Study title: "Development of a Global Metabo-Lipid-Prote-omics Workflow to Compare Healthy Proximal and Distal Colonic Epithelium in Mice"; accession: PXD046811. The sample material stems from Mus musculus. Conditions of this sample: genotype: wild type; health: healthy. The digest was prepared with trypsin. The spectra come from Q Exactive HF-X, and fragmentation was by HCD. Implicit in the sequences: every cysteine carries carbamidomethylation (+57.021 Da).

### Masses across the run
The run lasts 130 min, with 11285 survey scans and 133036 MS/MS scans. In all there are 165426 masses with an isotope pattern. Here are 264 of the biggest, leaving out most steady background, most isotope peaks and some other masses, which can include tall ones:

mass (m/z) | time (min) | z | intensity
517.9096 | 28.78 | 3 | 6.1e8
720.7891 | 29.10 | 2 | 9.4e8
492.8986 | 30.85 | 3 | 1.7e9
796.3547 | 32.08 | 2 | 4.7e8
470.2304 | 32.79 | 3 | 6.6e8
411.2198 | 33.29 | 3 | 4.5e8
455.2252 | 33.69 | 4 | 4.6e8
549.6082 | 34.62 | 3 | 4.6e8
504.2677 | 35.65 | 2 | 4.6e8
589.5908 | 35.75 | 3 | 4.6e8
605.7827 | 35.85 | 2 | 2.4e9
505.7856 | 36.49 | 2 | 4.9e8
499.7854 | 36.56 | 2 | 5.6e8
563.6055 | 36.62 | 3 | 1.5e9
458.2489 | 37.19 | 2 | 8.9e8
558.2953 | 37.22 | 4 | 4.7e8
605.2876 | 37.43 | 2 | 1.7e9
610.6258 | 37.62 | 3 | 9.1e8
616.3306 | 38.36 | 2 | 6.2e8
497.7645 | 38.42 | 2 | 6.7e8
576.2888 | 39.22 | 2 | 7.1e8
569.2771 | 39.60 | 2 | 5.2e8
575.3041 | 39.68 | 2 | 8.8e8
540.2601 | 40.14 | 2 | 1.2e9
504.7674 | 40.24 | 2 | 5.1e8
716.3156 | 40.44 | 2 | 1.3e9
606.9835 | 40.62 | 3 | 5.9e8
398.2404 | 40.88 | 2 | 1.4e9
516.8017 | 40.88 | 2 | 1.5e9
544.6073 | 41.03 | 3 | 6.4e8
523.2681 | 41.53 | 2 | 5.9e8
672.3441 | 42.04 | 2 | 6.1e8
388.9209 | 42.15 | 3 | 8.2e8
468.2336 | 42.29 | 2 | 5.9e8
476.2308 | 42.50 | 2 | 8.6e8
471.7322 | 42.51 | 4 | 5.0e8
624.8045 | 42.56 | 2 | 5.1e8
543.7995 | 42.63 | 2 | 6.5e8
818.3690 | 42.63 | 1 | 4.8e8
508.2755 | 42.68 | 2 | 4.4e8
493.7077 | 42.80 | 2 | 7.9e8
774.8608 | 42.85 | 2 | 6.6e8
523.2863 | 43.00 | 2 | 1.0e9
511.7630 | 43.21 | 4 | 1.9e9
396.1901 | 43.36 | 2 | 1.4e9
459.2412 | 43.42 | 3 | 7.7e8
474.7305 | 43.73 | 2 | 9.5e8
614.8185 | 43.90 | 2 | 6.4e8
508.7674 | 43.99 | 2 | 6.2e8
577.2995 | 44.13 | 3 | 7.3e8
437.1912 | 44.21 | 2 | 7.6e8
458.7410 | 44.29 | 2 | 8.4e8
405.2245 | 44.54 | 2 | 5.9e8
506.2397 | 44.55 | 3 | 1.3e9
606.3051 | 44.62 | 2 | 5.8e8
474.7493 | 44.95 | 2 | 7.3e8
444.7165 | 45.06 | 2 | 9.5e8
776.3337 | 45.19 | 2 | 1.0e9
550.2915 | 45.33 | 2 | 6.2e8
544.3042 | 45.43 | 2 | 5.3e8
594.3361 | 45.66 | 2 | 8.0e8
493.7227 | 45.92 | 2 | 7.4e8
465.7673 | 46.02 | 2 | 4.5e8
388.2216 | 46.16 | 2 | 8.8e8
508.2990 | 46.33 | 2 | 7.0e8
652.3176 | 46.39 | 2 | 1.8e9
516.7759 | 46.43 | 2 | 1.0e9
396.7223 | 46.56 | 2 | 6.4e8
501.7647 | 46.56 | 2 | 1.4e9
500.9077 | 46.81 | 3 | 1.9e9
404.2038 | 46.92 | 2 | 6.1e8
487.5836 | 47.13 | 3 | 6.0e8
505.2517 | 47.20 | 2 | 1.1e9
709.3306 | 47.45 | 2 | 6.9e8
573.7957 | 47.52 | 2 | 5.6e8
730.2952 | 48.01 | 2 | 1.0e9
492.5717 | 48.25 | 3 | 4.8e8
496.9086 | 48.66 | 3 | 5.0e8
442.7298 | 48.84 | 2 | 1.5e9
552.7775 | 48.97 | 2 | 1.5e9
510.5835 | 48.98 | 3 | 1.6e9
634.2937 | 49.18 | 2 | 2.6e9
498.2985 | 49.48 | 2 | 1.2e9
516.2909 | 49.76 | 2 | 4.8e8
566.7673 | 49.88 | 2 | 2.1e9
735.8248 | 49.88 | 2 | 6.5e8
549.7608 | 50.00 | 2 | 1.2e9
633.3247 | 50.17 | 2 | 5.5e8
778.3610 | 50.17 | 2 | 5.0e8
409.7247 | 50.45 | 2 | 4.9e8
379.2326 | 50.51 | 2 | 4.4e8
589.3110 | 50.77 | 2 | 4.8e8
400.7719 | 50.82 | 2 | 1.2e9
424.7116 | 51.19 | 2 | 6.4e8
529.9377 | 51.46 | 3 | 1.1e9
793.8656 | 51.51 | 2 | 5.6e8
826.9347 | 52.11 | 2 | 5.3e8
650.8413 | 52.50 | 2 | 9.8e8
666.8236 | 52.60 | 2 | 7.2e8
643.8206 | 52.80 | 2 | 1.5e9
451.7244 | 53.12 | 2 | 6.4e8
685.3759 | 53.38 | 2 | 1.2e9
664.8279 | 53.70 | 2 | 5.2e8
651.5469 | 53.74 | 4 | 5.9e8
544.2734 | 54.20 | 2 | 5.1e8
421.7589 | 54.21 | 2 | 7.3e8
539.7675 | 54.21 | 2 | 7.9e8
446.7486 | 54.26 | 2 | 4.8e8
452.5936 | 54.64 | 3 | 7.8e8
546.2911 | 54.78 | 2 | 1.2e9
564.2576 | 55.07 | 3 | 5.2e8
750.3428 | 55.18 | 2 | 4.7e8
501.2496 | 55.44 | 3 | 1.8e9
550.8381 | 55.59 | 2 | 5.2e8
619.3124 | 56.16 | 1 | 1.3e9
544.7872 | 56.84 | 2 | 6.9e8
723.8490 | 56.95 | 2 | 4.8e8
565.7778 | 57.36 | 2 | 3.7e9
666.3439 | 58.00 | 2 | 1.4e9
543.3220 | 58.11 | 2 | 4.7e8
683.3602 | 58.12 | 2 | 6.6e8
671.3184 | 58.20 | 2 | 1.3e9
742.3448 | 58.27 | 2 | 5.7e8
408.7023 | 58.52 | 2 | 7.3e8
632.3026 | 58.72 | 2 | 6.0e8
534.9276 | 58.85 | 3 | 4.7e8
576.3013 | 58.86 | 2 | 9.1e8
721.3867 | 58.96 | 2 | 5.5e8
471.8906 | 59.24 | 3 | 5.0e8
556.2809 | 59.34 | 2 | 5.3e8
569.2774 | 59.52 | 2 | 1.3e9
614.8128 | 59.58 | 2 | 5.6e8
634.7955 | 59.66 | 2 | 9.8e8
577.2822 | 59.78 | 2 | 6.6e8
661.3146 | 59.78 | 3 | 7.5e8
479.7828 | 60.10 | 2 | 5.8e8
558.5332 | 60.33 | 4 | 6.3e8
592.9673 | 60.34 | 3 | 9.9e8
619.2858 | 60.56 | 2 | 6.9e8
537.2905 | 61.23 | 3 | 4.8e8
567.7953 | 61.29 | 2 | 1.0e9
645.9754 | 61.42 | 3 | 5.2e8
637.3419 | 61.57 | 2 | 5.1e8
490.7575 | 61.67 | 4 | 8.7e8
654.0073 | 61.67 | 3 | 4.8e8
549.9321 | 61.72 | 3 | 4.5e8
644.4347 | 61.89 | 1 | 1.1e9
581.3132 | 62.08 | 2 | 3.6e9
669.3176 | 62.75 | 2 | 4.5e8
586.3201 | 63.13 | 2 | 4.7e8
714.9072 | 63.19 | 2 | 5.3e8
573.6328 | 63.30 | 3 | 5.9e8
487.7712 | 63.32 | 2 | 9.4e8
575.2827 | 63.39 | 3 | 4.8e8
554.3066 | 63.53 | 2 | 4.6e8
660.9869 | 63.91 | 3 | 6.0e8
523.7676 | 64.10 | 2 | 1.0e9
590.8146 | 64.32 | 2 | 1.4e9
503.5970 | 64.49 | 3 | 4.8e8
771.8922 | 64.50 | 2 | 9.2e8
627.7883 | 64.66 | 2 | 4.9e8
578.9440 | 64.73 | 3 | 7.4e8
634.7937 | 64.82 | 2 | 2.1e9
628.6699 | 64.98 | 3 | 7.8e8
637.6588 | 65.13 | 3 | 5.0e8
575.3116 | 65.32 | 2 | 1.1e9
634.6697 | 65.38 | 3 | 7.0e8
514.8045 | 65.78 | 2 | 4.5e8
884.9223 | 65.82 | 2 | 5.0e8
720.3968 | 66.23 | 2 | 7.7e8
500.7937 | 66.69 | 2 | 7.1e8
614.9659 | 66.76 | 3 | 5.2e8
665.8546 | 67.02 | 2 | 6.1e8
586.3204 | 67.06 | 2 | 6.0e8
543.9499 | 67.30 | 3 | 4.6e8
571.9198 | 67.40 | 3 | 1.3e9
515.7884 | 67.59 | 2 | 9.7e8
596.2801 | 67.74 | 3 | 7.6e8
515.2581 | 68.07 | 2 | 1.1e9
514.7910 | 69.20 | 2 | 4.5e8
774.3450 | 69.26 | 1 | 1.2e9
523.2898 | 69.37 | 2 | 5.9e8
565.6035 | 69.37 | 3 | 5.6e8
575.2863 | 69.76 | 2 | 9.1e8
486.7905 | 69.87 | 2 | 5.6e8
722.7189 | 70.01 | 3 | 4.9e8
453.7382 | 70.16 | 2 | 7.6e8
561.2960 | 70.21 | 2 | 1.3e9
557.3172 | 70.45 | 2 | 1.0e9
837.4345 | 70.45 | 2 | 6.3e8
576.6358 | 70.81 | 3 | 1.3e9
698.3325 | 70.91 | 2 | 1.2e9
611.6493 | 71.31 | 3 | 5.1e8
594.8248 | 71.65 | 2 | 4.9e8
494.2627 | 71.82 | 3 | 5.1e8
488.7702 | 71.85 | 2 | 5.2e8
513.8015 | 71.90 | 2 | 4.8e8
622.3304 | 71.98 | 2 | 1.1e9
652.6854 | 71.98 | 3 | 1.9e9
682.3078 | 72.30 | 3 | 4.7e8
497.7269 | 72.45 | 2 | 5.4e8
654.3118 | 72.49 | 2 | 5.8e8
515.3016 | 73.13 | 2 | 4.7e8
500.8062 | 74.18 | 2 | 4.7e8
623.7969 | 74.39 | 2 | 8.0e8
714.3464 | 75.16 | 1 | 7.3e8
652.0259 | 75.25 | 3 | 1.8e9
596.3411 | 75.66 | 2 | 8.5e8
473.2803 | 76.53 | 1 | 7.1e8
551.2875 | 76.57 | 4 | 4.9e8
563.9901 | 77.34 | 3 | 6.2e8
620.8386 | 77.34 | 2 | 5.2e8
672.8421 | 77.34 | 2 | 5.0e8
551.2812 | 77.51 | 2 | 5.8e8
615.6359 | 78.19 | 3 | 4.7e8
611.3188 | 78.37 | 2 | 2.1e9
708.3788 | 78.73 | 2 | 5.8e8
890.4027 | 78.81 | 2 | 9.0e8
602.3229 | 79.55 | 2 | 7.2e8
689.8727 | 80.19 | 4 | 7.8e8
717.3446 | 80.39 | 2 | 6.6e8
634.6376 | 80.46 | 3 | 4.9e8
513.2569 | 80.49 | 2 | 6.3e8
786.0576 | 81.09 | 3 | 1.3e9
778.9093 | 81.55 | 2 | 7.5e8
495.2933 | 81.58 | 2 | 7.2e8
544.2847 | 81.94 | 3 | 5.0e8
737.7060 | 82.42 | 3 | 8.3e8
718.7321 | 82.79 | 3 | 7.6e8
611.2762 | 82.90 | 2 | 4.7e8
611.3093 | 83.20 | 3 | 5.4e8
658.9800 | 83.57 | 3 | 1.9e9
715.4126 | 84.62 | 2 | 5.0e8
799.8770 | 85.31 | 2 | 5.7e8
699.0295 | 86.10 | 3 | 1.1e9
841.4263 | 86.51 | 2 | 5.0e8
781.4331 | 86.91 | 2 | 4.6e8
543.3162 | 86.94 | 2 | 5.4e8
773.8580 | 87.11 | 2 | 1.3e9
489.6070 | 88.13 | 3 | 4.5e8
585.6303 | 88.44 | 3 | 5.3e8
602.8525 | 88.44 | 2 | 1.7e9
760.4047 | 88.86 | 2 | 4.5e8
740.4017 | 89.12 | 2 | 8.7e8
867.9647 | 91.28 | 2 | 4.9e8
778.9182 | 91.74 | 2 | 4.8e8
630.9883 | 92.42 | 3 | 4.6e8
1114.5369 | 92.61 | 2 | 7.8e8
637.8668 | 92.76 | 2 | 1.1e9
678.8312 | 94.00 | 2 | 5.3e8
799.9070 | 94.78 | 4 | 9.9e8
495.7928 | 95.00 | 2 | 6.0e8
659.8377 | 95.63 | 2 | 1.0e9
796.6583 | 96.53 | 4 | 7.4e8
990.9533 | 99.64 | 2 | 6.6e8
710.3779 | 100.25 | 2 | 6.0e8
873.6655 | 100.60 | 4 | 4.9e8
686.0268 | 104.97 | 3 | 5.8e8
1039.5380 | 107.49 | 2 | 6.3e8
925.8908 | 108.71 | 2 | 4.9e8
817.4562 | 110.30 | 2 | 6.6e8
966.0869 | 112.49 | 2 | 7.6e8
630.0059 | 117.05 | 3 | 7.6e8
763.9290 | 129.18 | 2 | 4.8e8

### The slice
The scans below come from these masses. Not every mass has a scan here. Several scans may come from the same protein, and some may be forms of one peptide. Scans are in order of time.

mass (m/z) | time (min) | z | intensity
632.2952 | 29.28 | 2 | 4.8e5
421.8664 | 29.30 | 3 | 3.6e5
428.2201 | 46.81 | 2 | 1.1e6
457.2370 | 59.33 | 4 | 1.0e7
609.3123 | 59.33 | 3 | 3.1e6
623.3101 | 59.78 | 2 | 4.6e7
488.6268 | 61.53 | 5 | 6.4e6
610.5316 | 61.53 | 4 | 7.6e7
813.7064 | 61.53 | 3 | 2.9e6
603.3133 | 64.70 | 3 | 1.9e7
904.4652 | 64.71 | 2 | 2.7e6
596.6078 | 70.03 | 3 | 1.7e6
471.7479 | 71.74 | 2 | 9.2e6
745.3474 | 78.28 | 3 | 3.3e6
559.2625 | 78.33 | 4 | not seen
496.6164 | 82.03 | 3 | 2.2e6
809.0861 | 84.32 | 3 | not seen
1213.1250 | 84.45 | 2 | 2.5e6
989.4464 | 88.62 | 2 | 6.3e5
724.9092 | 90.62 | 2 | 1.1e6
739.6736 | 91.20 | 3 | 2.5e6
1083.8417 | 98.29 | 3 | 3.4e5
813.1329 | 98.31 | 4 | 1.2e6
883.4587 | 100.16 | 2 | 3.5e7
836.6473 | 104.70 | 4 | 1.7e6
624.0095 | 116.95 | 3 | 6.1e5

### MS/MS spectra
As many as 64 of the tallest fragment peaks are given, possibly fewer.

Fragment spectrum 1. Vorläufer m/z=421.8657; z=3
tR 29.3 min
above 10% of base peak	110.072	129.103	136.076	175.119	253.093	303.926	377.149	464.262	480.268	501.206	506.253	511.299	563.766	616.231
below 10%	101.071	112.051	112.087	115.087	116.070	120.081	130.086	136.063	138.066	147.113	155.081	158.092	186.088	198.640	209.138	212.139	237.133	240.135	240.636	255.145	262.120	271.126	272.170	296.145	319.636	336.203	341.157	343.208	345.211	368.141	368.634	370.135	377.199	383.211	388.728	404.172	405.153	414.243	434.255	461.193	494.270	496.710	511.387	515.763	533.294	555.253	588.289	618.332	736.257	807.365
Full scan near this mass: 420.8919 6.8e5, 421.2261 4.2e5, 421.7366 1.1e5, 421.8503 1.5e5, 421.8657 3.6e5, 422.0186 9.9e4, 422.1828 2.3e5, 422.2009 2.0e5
Rank 1: HDNRDDPAAPR
Match confidence: confident, 99%
From: PDZ and LIM domain protein 3 (Pdlim3, O70209)
Annotated peaks: 110.07 is imm H, 112.09 is imm R-NH3, 158.09 is y_1-NH3, 175.12 is y_1, 240.14 is int(PAA), 253.09 is b_2, 255.15 is y_2-NH3, 262.12 is b_4^2, 272.17 is y_2, 319.64 is b_5^2, 343.21 is y_3, 368.14 is b_6-H2O^2, 368.63 is b_6-NH3^2, 377.15 is b_6^2, 414.24 is y_4, 461.19 is b_8^2, 494.27 is y_5-NH3, 496.71 is b_9^2, 501.21 is int(DNRD), 506.25 is y_9^2, 511.30 is y_5, 555.25 is y_10-NH3^2, 563.77 is y_10^2, 736.26 is b_6-NH3

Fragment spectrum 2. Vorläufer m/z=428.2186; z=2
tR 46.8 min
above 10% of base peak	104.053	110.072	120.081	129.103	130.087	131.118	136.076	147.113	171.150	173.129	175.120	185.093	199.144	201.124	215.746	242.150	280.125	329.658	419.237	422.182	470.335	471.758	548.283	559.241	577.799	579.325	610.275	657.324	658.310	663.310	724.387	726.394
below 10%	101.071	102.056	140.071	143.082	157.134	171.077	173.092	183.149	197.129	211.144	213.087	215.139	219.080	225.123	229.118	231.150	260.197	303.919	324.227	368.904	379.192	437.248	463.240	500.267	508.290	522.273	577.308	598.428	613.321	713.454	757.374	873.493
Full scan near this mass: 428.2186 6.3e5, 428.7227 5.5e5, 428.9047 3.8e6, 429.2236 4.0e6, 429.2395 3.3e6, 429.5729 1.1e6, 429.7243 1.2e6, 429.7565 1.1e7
Rank 1: no peptide assigned

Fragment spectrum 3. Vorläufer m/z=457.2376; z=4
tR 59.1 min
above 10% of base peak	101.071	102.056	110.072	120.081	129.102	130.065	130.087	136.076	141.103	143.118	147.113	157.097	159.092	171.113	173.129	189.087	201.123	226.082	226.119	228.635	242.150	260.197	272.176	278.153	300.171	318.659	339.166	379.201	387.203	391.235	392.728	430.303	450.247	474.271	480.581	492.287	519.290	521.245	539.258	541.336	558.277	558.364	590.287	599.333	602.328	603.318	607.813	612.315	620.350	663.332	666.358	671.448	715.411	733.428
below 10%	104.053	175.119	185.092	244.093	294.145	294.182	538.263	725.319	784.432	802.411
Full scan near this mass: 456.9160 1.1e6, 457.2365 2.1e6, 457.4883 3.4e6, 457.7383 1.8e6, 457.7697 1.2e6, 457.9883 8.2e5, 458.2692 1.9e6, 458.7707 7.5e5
Rank 1: LWSPQVSEDGKAHPFK
Match confidence: confident, 99%
From: PDZ and LIM domain protein 3 (Pdlim3, O70209)
Annotated peaks: 101.07 is imm Q, 102.06 is imm E, 110.07 is imm H, 120.08 is imm F, 129.10 is y_1-H2O, 130.09 is y_1-NH3, 147.11 is y_1, 159.09 is imm W, 272.18 is a_2, 294.18 is y_2, 300.17 is b_2, 387.20 is b_3, 391.24 is y_3, 392.73 is y_7^2, 480.58 is y_13^3, 558.28 is y_10^2, 599.33 is y_5, 607.81 is y_11^2, 612.32 is b_5, 663.33 is y_12-NH3^2
Probable co-eluting peptide: IHSSGGPLQITMK [z=3] - 278.15 is y_2, 379.20 is y_3, 492.29 is y_4, 539.26 is b_6, 733.43 is y_6

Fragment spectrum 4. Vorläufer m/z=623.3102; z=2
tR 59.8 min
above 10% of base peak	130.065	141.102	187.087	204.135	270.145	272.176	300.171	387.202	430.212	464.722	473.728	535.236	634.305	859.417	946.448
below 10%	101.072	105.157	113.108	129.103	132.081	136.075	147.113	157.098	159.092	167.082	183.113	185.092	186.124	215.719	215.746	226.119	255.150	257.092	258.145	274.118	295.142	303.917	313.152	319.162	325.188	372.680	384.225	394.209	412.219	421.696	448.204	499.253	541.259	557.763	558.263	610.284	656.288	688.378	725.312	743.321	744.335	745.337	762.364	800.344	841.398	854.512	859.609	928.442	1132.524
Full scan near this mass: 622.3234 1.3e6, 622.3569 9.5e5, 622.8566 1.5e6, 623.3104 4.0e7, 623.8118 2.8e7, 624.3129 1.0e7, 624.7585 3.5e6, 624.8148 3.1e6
Relative to scan 3, this peptide measures about 580.32 Da lighter. Shared peaks include scan 3's b_2, b_3 and y_1.
Rank 1: LWSPQVSEDGK
Match confidence: confident, 99%
From: PDZ and LIM domain protein 3 (Pdlim3, O70209)
Annotated peaks: 101.07 is imm Q, 129.10 is y_1-H2O, 147.11 is y_1, 157.10 is int(SP-CO), 159.09 is imm W, 167.08 is int(SP-H2O), 185.09 is int(SP), 186.12 is y_2-H2O, 204.14 is y_2, 226.12 is int(PQ), 272.18 is a_2, 274.12 is int(WS), 295.14 is int(SPQ-H2O), 300.17 is b_2, 313.15 is int(SPQ), 319.16 is y_3, 325.19 is int(PQV), 372.68 is y_7-H2O^2, 387.20 is b_3, 412.22 is int(SPQV), 421.70 is y_8-NH3^2, 430.21 is y_8^2, 448.20 is y_4, 464.72 is y_9-H2O^2, 473.73 is y_9^2, 535.24 is y_5, 541.26 is int(PQVSE), 557.76 is y_10-H2O^2, 558.26 is y_10-H2O^2+i, 634.31 is y_6, 656.29 is int(PQVSED), 745.34 is y_7-NH3, 762.36 is y_7, 841.40 is y_8-H2O, 859.42 is y_8, 928.44 is y_9-H2O, 946.45 is y_9, 1132.52 is y_10

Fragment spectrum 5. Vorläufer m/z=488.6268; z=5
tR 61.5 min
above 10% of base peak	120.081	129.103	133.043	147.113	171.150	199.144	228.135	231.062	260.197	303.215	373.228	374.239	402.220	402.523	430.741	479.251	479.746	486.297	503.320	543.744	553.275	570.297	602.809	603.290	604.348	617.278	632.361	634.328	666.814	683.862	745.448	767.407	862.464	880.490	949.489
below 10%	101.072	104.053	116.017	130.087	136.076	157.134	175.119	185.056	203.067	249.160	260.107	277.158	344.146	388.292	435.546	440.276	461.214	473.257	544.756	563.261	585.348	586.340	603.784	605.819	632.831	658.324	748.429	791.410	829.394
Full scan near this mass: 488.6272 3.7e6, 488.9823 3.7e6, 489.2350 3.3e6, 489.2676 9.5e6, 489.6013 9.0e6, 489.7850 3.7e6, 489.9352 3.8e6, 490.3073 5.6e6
Rank 1: DKYRHPECFVCADCNLNLK
Match confidence: probable, 90%
From: PDZ and LIM domain protein 3 (Pdlim3, O70209)
Annotated peaks: 120.08 is imm F, 129.10 is y_1-H2O, 130.09 is y_1-NH3, 133.04 is imm C(cam), 136.08 is imm Y, 147.11 is y_1, 260.20 is y_2, 374.24 is y_3, 543.74 is b_8^2, 603.78 is y_10^2, 617.28 is b_9^2, 666.81 is b_10^2

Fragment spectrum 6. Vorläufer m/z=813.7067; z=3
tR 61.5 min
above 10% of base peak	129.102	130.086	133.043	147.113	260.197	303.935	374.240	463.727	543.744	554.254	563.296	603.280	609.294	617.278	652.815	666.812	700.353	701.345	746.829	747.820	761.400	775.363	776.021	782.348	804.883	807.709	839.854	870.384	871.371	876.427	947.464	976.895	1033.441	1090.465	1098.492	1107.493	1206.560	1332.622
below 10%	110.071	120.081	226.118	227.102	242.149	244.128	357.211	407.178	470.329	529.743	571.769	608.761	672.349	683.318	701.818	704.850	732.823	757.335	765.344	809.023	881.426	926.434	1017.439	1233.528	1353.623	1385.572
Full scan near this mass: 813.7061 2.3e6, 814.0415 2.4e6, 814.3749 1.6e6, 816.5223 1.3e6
The same neutral mass as scan 5, in a different charge state and at about the same time. Recurring here: scan 5's b_8^2, b_9^2, b_10^2, y_1, y_2 and y_3.
Rank 1: DKYRHPECFVCADCNLNLK
Match confidence: confident, 99%
From: PDZ and LIM domain protein 3 (Pdlim3, O70209)
Annotated peaks: 110.07 is imm H, 120.08 is imm F, 129.10 is y_1-H2O, 130.09 is y_1-NH3, 133.04 is imm C(cam), 147.11 is y_1, 226.12 is b_2-H2O, 227.10 is b_2-NH3, 244.13 is b_2, 260.20 is y_2, 357.21 is y_3-NH3, 374.24 is y_3, 407.18 is int(CFV), 463.73 is b_7^2, 543.74 is b_8^2, 554.25 is y_9^2, 563.30 is b_4, 608.76 is b_9-NH3^2, 617.28 is b_9^2, 666.81 is b_10^2, 700.35 is b_5, 746.83 is b_11^2, 757.34 is y_12^2, 761.40 is y_6, 775.36 is y_18^3, 782.35 is b_12^2, 807.71 is parent-H2O^3, 839.85 is b_13^2, 870.38 is y_14^2, 876.43 is y_7, 947.46 is y_8, 976.90 is b_15^2, 1033.44 is b_16^2, 1090.47 is b_17^2, 1098.49 is y_17^2, 1107.49 is y_9, 1206.56 is y_10, 1332.62 is b_10, 1353.62 is y_11

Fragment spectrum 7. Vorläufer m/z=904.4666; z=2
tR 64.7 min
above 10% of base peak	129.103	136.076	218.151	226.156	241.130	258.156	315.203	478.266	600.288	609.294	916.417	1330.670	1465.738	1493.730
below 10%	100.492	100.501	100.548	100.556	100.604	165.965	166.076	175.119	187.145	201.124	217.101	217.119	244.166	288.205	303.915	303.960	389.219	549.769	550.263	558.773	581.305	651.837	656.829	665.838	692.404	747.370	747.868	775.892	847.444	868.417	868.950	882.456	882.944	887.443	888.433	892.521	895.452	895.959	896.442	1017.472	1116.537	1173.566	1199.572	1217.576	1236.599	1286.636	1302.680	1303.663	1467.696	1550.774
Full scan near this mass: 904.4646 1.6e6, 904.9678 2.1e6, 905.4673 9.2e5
Rank 1: TRPPEGYDTVTLYPKA
Match confidence: confident, 99%
From: PDZ and LIM domain protein 3 (Pdlim3, O70209)
Annotated peaks: 136.08 is imm Y, 201.12 is y_2-NH3, 218.15 is y_2, 226.16 is int(PK), 241.13 is b_2-NH3, 258.16 is b_2, 315.20 is y_3, 389.22 is int(YPK), 478.27 is y_4, 549.77 is b_10-H2O^2, 550.26 is b_10-NH3^2, 558.77 is b_10^2, 581.31 is b_5, 600.29 is b_11-H2O^2, 609.29 is b_11^2, 656.83 is b_12-H2O^2, 665.84 is b_12^2, 692.40 is y_6, 747.37 is b_13^2, 747.87 is b_13^2+i, 775.89 is y_14^2, 892.52 is y_8, 895.45 is parent-H2O^2, 895.96 is parent-NH3^2, 916.42 is b_8, 1017.47 is b_9, 1116.54 is b_10, 1199.57 is b_11-H2O, 1217.58 is b_11, 1302.68 is a_12, 1330.67 is b_12, 1465.74 is a_13, 1493.73 is b_13, 1550.77 is y_14

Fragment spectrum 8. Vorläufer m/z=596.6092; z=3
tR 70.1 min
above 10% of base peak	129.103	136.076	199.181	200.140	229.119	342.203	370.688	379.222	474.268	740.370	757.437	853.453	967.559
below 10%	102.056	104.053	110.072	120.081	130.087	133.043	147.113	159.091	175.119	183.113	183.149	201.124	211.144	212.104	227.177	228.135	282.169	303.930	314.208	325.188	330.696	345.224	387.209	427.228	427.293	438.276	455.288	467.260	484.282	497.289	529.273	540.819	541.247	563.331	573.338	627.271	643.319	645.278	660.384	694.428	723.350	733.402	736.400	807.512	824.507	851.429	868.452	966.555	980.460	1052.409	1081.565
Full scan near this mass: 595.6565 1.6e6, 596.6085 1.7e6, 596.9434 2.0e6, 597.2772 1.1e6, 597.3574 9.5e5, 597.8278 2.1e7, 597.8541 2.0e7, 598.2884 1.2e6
Rank 1: N[+0.9840]KDQGTYEDYVEGLR
Match confidence: likely, 80%
Also possible: NKDQ[+0.9840]GTYEDYVEGLR (unlikely, 5%)
Localization is not certain.
From: Myosin light polypeptide 6 (Myl6, Q60605)
Annotated peaks for the first candidate: 102.06 is imm E, 136.08 is imm Y, 175.12 is y_1, 345.22 is y_3, 474.27 is y_4, 573.34 is y_5, 627.27 is b_6-H2O, 645.28 is b_6, 736.40 is y_6, 851.43 is y_7, 980.46 is y_8, 1052.41 is b_9

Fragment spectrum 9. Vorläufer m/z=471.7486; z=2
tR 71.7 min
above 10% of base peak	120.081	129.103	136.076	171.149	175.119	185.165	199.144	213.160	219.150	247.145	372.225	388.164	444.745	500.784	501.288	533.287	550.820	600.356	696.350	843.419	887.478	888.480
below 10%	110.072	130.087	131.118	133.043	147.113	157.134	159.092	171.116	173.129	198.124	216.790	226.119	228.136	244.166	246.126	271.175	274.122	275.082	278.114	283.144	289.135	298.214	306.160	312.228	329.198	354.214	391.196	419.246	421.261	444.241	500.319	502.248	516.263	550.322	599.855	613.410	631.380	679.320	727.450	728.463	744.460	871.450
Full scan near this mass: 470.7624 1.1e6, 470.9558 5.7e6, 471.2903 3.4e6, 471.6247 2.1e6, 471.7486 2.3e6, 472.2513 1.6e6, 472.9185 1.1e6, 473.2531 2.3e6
Rank 1: VFYNIMR
Match confidence: confident, 99%
From: Epoxide hydrolase 1 (Ephx1, Q9D379)
Annotated peaks: 120.08 is imm F, 136.08 is imm Y, 175.12 is y_1, 219.15 is a_2, 247.15 is b_2, 289.14 is y_2-NH3, 306.16 is y_2, 391.20 is int(YNI), 419.25 is y_3, 516.26 is y_4-NH3, 533.29 is y_4, 679.32 is y_5-NH3, 696.35 is y_5, 843.42 is y_6
Probable co-eluting peptide: LVVVLCNLKPQK [z=3] - 147.11 is y_1, 213.16 is b_2, 312.23 is b_3, 372.23 is y_3, 500.32 is y_4, 727.45 is y_6, 887.48 is y_7

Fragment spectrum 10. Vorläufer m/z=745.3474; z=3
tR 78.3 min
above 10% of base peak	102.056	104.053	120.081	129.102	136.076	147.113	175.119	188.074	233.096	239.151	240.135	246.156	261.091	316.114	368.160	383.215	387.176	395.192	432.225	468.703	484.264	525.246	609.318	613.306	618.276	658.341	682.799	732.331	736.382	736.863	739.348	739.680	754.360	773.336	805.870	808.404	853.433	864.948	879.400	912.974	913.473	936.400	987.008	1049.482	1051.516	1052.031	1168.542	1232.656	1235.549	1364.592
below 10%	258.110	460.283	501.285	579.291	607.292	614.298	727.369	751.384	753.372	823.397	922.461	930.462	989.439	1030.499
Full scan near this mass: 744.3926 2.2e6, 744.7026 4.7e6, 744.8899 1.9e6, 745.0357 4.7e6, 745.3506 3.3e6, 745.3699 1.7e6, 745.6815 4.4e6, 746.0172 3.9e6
Rank 1: QKGYFFVEGELYCETHAR
Match confidence: confident, 99%
From: PDZ and LIM domain protein 3 (Pdlim3, O70209)
Annotated peaks: 102.06 is imm E, 120.08 is b_2-H2O^2, 136.08 is imm Y, 175.12 is y_1, 239.15 is b_2-H2O, 240.14 is b_2-NH3, 246.16 is y_2, 316.11 is int(EGE), 368.16 is int(GYF), 383.22 is y_3, 387.18 is y_6^2, 468.70 is y_7^2, 484.26 is y_4, 525.25 is y_8^2, 607.29 is b_5-NH3, 613.31 is y_5, 618.28 is y_10^2, 682.80 is y_11^2, 732.33 is y_12^2, 739.35 is parent-H2O^3, 739.68 is parent-NH3^3, 753.37 is b_6-H2O, 754.36 is b_6-NH3, 773.34 is y_6, 805.87 is y_13^2, 853.43 is b_7-NH3, 879.40 is y_14^2, 936.40 is y_7, 989.44 is y_16^2, 1049.48 is y_8, 1168.54 is b_10-NH3, 1235.55 is y_10, 1364.59 is y_11

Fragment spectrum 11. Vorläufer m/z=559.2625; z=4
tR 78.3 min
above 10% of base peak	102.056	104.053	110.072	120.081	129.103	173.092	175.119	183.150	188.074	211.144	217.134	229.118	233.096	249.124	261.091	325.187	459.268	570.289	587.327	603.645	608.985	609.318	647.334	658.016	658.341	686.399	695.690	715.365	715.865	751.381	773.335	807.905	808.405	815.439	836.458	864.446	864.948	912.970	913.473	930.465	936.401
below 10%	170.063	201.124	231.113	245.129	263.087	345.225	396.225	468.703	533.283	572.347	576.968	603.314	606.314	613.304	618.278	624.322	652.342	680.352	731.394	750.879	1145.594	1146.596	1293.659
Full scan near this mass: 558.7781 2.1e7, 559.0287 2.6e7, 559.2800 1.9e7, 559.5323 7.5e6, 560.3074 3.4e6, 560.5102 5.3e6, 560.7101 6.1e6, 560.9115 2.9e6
The same neutral mass as scan 10, in a different charge state and at about the same time. The peaks in common include scan 10's y_1, y_5, y_6, y_7, y_7^2 and y_10^2.
Rank 1: QKGYFFVEGELYCETHAR
Match confidence: probable, 90%
From: PDZ and LIM domain protein 3 (Pdlim3, O70209)
Annotated peaks: 102.06 is imm E, 110.07 is imm H, 120.08 is imm F, 175.12 is y_1, 468.70 is y_7^2, 613.30 is y_5, 618.28 is y_10^2, 624.32 is b_5, 773.34 is y_6, 936.40 is y_7
Probable co-eluting peptide: MEFPLNAHFSKDEVQNAVR [z=4] - 261.09 is b_2, 345.23 is y_3, 459.27 is y_4, 587.33 is y_5, 686.40 is y_6, 815.44 is y_7, 930.47 is y_8, 1145.59 is y_10

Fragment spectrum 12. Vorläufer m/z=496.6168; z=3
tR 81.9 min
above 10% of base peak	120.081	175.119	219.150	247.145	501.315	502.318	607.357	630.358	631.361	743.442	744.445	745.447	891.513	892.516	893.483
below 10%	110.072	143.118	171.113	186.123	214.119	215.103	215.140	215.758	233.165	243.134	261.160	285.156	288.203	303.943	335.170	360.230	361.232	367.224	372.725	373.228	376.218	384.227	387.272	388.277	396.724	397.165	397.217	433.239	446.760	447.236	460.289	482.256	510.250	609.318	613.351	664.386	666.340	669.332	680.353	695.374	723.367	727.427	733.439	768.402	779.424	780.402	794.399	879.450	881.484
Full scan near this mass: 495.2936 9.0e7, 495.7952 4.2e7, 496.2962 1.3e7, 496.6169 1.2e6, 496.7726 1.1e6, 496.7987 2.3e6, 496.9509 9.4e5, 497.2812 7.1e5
Rank 1: TQRPADVIFATIR
Match confidence: confident, 99%
From: DNA replication licensing factor MCM7 (Mcm7, Q61881)
Annotated peaks: 120.08 is imm F, 175.12 is y_1, 186.12 is y_3-H2O^2, 288.20 is y_2, 335.17 is b_6^2, 460.29 is y_4, 607.36 is y_5, 669.33 is b_6, 768.40 is b_7, 881.48 is b_8
Probable co-eluting peptide: VFLENVIR [z=2] - 247.15 is b_2, 360.23 is b_3, 387.27 is y_3, 501.32 is y_4, 630.36 is y_5, 743.44 is y_6

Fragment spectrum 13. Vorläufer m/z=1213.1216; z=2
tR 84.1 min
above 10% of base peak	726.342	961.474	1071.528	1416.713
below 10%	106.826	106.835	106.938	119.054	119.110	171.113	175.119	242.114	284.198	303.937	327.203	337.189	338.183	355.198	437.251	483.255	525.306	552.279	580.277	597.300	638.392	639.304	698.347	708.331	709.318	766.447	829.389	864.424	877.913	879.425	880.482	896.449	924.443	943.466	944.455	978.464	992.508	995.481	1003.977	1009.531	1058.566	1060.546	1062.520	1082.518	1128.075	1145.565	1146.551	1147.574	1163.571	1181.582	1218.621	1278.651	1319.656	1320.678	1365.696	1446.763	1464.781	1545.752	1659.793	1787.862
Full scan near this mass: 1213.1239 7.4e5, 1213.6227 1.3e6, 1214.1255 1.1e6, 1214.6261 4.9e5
Rank 1: GLIPGSLQNEPTASVPPQSDVYR
Match confidence: confident, 99%
From: PDZ and LIM domain protein 3 (Pdlim3, O70209)
Annotated peaks: 171.11 is b_2, 175.12 is y_1, 242.11 is int(PGS), 284.20 is b_3, 338.18 is y_2, 355.20 is int(IPGS), 437.25 is y_3, 483.26 is int(PGSLQ), 525.31 is b_6, 552.28 is y_4, 597.30 is int(PGSLQN), 638.39 is b_7, 639.30 is y_5, 766.45 is b_8, 864.42 is y_7, 880.48 is b_9, 943.47 is y_8-H2O, 944.46 is y_8-NH3, 961.47 is y_8, 992.51 is b_10-NH3, 1009.53 is b_10, 1060.55 is y_9, 1062.52 is y_20-H2O^2, 1071.53 is y_20^2, 1128.08 is y_21^2, 1147.57 is y_10, 1218.62 is y_11, 1278.65 is b_13, 1319.66 is y_12, 1365.70 is b_14, 1416.71 is y_13, 1446.76 is b_15-H2O, 1464.78 is b_15, 1545.75 is y_14, 1659.79 is y_15, 1787.86 is y_16

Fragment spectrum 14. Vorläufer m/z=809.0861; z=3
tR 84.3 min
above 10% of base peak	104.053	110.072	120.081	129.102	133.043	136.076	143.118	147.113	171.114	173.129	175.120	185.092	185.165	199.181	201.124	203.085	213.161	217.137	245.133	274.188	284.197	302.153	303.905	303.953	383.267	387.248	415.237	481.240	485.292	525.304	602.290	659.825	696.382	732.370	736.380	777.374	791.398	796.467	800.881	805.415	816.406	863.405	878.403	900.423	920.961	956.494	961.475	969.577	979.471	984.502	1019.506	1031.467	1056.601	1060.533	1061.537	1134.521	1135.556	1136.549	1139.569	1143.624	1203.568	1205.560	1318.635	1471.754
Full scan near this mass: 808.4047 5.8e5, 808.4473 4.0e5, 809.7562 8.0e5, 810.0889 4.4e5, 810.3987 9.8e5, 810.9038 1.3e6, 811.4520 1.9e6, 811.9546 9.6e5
The same neutral mass as scan 13, at another charge and at about the same time. Shared peaks include that scan's b_2, b_3, b_6, y_1, y_8 and y_9.
Rank 1: GLIPGSLQNEPTASVPPQSDVYR
Match confidence: probable, 90%
From: PDZ and LIM domain protein 3 (Pdlim3, O70209)
Annotated peaks: 136.08 is imm Y, 143.12 is a_2, 171.11 is b_2, 175.12 is y_1, 284.20 is b_3, 481.24 is y_8^2, 525.30 is b_6, 961.48 is y_8, 1060.53 is y_9, 1061.54 is y_9+i

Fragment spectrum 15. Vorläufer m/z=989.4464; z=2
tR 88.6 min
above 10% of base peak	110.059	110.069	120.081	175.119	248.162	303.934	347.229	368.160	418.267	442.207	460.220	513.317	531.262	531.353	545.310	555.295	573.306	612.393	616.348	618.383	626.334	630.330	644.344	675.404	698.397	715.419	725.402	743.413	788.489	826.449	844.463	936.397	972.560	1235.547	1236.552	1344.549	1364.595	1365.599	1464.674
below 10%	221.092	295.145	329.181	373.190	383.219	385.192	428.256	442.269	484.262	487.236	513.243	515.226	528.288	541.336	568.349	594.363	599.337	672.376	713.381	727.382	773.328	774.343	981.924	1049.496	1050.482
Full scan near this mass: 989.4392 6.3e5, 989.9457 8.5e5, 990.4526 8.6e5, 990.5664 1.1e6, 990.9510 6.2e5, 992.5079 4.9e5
Compared with scan 10, this peptide measures about 256.14 Da lighter. The peaks in common include scan 10's y_1, y_3, y_4, y_6, y_7, y_8, y_10 and y_11.
Rank 1: GYFFVEGELYCETHAR
Match confidence: confident, 99%
From: PDZ and LIM domain protein 3 (Pdlim3, O70209)
Annotated peaks: 110.07 is imm H, 120.08 is imm F, 175.12 is y_1, 221.09 is b_2, 368.16 is b_3, 383.22 is y_3, 484.26 is y_4, 487.24 is a_4, 515.23 is b_4, 773.33 is y_6, 936.40 is y_7, 1049.50 is y_8, 1235.55 is y_10, 1364.60 is y_11, 1365.60 is b_11

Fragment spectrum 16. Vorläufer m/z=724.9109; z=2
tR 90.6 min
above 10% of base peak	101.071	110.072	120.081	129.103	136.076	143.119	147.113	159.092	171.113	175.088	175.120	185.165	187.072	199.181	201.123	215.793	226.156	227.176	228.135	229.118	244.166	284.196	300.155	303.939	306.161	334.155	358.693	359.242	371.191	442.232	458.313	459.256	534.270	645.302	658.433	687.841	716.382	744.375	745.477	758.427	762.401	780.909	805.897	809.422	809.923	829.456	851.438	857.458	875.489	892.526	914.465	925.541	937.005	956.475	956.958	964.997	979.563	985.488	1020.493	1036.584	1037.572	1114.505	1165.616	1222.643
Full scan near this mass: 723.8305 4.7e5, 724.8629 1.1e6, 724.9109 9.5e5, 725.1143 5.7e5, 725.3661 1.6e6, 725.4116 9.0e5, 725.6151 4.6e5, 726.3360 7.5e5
Rank 1: ILGEGSFSTVVLAR
Match confidence: confident, 99%
From: 3-phosphoinositide-dependent protein kinase 1 (Pdpk1, Q9Z2A0)
Annotated peaks: 120.08 is imm F, 175.12 is y_1, 199.18 is a_2, 227.18 is b_2, 284.20 is b_3, 300.16 is int(LGE), 359.24 is y_3, 458.31 is y_4, 658.43 is y_6, 716.38 is parent-NH3^2, 875.49 is y_8-NH3, 892.53 is y_8, 979.56 is y_9, 1036.58 is y_10, 1165.62 is y_11, 1222.64 is y_12

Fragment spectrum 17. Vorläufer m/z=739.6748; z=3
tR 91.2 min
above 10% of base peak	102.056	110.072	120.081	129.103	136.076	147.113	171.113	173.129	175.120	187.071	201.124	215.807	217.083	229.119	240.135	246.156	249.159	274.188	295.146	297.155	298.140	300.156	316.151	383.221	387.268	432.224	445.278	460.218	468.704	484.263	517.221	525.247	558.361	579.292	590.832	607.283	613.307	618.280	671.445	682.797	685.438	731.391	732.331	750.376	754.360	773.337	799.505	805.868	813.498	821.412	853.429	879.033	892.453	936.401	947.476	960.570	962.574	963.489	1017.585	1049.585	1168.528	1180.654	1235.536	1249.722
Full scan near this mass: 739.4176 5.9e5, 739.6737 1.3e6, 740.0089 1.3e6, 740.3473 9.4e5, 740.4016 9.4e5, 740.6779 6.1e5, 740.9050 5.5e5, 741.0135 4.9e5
Compared with scan 10, the neutral mass is about 17.02 Da lighter. The peaks in common include that scan's y_7, y_7^2, y_8^2, y_10, y_10^2, y_11^2, y_12^2 and y_13^2.
Rank 1: [-17.0265]-QKGYFFVEGELYCETHAR
Match confidence: confident, 99%
From: PDZ and LIM domain protein 3 (Pdlim3, O70209)
Annotated peaks: 102.06 is imm E, 110.07 is imm H, 120.08 is imm F, 136.08 is imm Y, 175.12 is y_1, 187.07 is int(EG), 240.14 is b_2, 246.16 is y_2, 295.15 is b_5-H2O^2, 297.16 is b_3, 300.16 is int(GEL), 383.22 is y_3, 432.22 is a_4, 460.22 is b_4, 468.70 is y_7^2, 484.26 is y_4, 525.25 is y_8^2, 579.29 is a_5, 607.28 is b_5, 613.31 is y_5, 618.28 is y_10^2, 682.80 is y_11^2, 732.33 is y_12^2, 754.36 is b_6, 773.34 is y_6, 805.87 is y_13^2, 853.43 is b_7, 936.40 is y_7, 1168.53 is b_10, 1235.54 is y_10
Probable co-eluting peptide: VESLSYQLLGLQK [z=2] - 147.11 is y_1, 229.12 is b_2, 316.15 is b_3, 445.28 is y_4, 558.36 is y_5, 671.45 is y_6, 799.51 is y_7, 962.57 is y_8, 1249.72 is y_11

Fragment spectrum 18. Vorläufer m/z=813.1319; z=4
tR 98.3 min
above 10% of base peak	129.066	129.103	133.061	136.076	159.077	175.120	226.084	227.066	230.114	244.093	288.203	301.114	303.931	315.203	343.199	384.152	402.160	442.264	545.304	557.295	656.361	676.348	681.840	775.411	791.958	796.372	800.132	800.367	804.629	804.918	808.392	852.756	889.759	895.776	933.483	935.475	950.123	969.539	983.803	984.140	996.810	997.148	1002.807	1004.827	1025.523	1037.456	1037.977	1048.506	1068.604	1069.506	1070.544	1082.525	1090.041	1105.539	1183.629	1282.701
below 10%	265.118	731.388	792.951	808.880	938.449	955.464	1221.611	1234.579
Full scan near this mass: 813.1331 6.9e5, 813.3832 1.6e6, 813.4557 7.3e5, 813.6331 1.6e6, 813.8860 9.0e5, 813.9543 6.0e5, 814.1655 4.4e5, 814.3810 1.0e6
Rank 1: DQGTYEDYVEGLRVFDKEGN[+0.9840]GTVMGAEIR
Match confidence: confident, 99%
From: Myosin light polypeptide 6 (Myl6, Q60605)
Annotated peaks: 129.07 is int(GA), 136.08 is imm Y, 159.08 is int(GT), 175.12 is y_1, 226.08 is b_2-H2O, 227.07 is b_2-NH3, 244.09 is b_2, 265.12 is int(TY), 288.20 is y_2, 301.11 is b_3, 384.15 is b_4-H2O, 402.16 is b_4, 545.30 is y_5, 676.35 is y_6, 681.84 is y_13^2, 775.41 is y_7, 808.88 is parent-NH3^4, 852.76 is y_23^3, 895.78 is y_24^3, 933.48 is y_9, 950.12 is y_25^3, 983.80 is y_26^3, 984.14 is y_26^3+i, 1002.81 is y_27^3, 1025.52 is y_19^2, 1048.51 is y_10, 1090.04 is y_20^2, 1105.54 is y_11, 1234.58 is y_12

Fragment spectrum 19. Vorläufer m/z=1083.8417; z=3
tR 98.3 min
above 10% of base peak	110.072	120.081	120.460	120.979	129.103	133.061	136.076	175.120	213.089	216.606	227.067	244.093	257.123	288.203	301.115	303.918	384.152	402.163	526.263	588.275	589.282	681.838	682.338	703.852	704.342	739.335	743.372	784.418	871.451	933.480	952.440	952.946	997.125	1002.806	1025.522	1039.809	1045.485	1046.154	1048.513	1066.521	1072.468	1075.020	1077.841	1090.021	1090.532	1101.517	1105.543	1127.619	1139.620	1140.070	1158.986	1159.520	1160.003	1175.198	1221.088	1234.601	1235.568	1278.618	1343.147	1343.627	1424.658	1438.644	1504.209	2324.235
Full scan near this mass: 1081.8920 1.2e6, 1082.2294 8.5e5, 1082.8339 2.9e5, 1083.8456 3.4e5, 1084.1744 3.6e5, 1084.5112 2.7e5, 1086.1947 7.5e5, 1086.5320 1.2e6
Same neutral mass as scan 18, at another charge and at about the same time. Shared peaks include that scan's y_1, y_2, y_9, y_10, y_11, y_13^2, y_19^2 and y_27^3.
Rank 1: DQGTYEDYVEGLRVFDKEGN[+0.9840]GTVMGAEIR
Match confidence: probable, 90%
From: Myosin light polypeptide 6 (Myl6, Q60605)
Annotated peaks: 120.08 is imm F, 136.08 is imm Y, 175.12 is y_1, 227.07 is b_2-NH3, 244.09 is b_2, 288.20 is y_2, 301.12 is b_3, 384.15 is b_4-H2O, 402.16 is b_4, 681.84 is y_13^2, 682.34 is y_13^2+i, 933.48 is y_9, 1002.81 is y_27^3, 1025.52 is y_19^2, 1048.51 is y_10, 1077.84 is parent-H2O^3, 1101.52 is b_19^2, 1105.54 is y_11, 1278.62 is y_23^2, 1343.15 is y_24^2, 1424.66 is y_25^2

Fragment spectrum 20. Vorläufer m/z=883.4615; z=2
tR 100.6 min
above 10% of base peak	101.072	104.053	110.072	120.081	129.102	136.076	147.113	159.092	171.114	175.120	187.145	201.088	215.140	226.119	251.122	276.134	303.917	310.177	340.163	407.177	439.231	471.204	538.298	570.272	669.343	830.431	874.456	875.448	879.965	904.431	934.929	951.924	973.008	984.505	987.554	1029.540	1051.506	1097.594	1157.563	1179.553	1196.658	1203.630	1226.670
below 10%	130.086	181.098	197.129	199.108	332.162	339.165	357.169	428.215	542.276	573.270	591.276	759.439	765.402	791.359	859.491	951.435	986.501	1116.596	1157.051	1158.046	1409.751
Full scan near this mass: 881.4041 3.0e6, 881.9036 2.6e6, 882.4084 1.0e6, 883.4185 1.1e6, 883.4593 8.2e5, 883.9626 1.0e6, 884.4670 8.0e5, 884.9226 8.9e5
Rank 1: MPQNVVLPGPAPWGFR
Match confidence: probable, 90%
From: PDZ and LIM domain protein 3 (Pdlim3, O70209)
Annotated peaks: 101.07 is imm Q, 104.05 is imm M, 120.08 is imm F, 159.09 is imm W, 175.12 is y_1, 226.12 is int(GPA), 340.16 is int(PQN), 439.23 is int(PQNV), 471.20 is b_4, 538.30 is int(PQNVV), 542.28 is a_5, 570.27 is b_5, 669.34 is b_6, 765.40 is b_7-NH3, 830.43 is y_7, 874.46 is parent-H2O^2, 984.51 is y_9, 1097.59 is y_10, 1196.66 is y_11

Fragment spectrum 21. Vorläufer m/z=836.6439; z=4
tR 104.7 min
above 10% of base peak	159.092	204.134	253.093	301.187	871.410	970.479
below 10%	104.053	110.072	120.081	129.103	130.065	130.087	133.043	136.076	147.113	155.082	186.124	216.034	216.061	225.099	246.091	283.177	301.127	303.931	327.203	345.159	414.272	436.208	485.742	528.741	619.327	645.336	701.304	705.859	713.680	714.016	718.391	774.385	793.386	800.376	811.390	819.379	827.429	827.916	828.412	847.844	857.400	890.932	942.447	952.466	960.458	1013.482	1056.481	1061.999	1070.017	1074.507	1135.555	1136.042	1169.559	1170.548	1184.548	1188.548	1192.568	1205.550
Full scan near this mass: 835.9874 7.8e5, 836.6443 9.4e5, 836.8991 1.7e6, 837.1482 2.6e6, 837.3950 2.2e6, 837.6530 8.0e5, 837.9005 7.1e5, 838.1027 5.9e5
Rank 1: DHPFGFVAVPTKNPDGTMNLMNWECAIPGK
Match confidence: probable, 90%
From: SUMO-conjugating enzyme UBC9 (Ube2i, P63280)
Annotated peaks: 104.05 is imm M, 110.07 is imm H, 120.08 is imm F, 129.10 is y_1-H2O, 130.09 is y_1-NH3, 133.04 is imm C(cam), 147.11 is y_1, 155.08 is int(PG), 159.09 is imm W, 186.12 is y_2-H2O, 204.13 is y_2, 225.10 is a_2, 246.09 is int(MN), 253.09 is b_2, 283.18 is y_3-H2O, 301.19 is y_3, 327.20 is int(PTK), 345.16 is int(CAI), 414.27 is y_4, 436.21 is b_8^2, 485.74 is b_9^2, 528.74 is y_9-H2O^2, 619.33 is int(PFGFVA), 645.34 is y_6, 701.30 is b_6, 705.86 is b_13^2, 713.68 is b_20^3, 714.02 is b_20^3+i, 774.39 is y_7, 800.38 is b_7, 857.40 is b_23^3, 871.41 is b_8, 890.93 is b_17^2, 942.45 is y_8-H2O, 952.47 is b_9-H2O, 960.46 is y_8, 970.48 is b_9, 1013.48 is b_19^2, 1056.48 is y_9-H2O, 1070.02 is b_20^2, 1074.51 is y_9, 1135.56 is b_21^2, 1192.57 is b_22^2, 1205.55 is y_10

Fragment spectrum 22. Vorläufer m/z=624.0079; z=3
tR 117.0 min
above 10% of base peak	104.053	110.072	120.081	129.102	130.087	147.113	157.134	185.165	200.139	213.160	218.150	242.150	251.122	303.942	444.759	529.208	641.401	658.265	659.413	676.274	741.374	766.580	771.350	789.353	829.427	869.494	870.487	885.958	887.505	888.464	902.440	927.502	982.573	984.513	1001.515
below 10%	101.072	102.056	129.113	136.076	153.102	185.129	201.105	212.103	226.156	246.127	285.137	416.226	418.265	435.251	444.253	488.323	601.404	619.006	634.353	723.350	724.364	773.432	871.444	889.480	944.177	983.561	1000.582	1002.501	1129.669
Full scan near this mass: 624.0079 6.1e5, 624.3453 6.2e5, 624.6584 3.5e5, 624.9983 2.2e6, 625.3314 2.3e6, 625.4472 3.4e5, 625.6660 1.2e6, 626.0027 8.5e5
Rank 1: VLD[-18.0106]FEHFLPMLQTVAK
Match confidence: possible, 40%
Also possible: VLDFE[-18.0106]HFLPMLQTVAK (unlikely, 30%); VLDFEHFLPMLQT[-18.0106]VAK (unlikely, 5%)
Localization is not certain.
From: Myosin light polypeptide 6 (Myl6, Q60605), if the peptide is right
Annotated peaks for the first candidate: 101.07 is imm Q, 102.06 is imm E, 104.05 is imm M, 110.07 is imm H, 120.08 is imm F, 129.10 is y_1-H2O, 130.09 is y_1-NH3, 147.11 is y_1, 185.17 is a_2, 200.14 is y_2-H2O, 213.16 is b_2, 218.15 is y_2, 242.15 is int(LQ), 285.14 is int(HF), 418.27 is y_4, 435.25 is y_8-H2O^2, 444.25 is y_8^2, 634.35 is y_11-NH3^2, 641.40 is y_6-H2O, 659.41 is y_6, 723.35 is b_6, 773.43 is y_7-NH3, 829.43 is y_14^2, 869.49 is y_8-H2O, 870.49 is y_8-NH3, 885.96 is y_15^2, 887.51 is y_8, 982.57 is y_9-H2O, 983.56 is y_9-NH3, 1000.58 is y_9

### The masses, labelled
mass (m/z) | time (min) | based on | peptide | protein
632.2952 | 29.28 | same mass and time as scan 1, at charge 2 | HDNRDDPAAPR | Pdlim3
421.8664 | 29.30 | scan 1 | HDNRDDPAAPR | Pdlim3
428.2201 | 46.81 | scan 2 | unlabelled | -
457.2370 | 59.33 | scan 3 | LWSPQVSEDGKAHPFK | Pdlim3
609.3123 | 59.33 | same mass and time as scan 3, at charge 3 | LWSPQVSEDGKAHPFK | Pdlim3
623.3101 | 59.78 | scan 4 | LWSPQVSEDGK | Pdlim3
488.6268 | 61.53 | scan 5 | DKYRHPECFVCADCNLNLK | Pdlim3
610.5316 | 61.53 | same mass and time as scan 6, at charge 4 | DKYRHPECFVCADCNLNLK | Pdlim3
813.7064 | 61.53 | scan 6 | DKYRHPECFVCADCNLNLK | Pdlim3
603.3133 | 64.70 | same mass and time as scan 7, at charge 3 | TRPPEGYDTVTLYPKA | Pdlim3
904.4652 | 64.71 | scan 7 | TRPPEGYDTVTLYPKA | Pdlim3
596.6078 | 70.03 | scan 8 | N[+0.9840]KDQGTYEDYVEGLR (site uncertain) | Myl6
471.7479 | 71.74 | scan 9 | VFYNIMR | Ephx1
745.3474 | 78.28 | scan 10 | QKGYFFVEGELYCETHAR | Pdlim3
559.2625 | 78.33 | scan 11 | QKGYFFVEGELYCETHAR | Pdlim3
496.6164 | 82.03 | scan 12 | TQRPADVIFATIR | Mcm7
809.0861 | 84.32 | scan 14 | GLIPGSLQNEPTASVPPQSDVYR | Pdlim3
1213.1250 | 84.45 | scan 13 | GLIPGSLQNEPTASVPPQSDVYR | Pdlim3
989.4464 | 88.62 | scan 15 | GYFFVEGELYCETHAR | Pdlim3
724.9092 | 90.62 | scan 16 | ILGEGSFSTVVLAR | Pdpk1
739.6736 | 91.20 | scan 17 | [-17.0265]-QKGYFFVEGELYCETHAR | Pdlim3
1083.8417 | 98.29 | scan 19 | DQGTYEDYVEGLRVFDKEGN[+0.9840]GTVMGAEIR | Myl6
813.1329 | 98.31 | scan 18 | DQGTYEDYVEGLRVFDKEGN[+0.9840]GTVMGAEIR | Myl6
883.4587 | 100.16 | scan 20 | MPQNVVLPGPAPWGFR | Pdlim3
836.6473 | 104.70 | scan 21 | DHPFGFVAVPTKNPDGTMNLMNWECAIPGK | Ube2i
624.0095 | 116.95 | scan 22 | VLD[-18.0106]FEHFLPMLQTVAK (only a guess) | Myl6, if the peptide is right

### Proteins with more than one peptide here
- Scans 1, 3, 4, 5, 6, 7, 10, 11, 13, 14, 15, 17 and 20: 9 peptides of PDZ and LIM domain protein 3 (Pdlim3, O70209). These scans cover residues 1-16, 87-102, 165-187, 190-200, 262-298 and 301-316 of its 316 residues.
- Scans 8, 18 and 19: 2 peptides of Myosin light polypeptide 6 (Myl6, Q60605). These scans cover residues 80-110 of its 151 residues. Scan 22 may belong here too.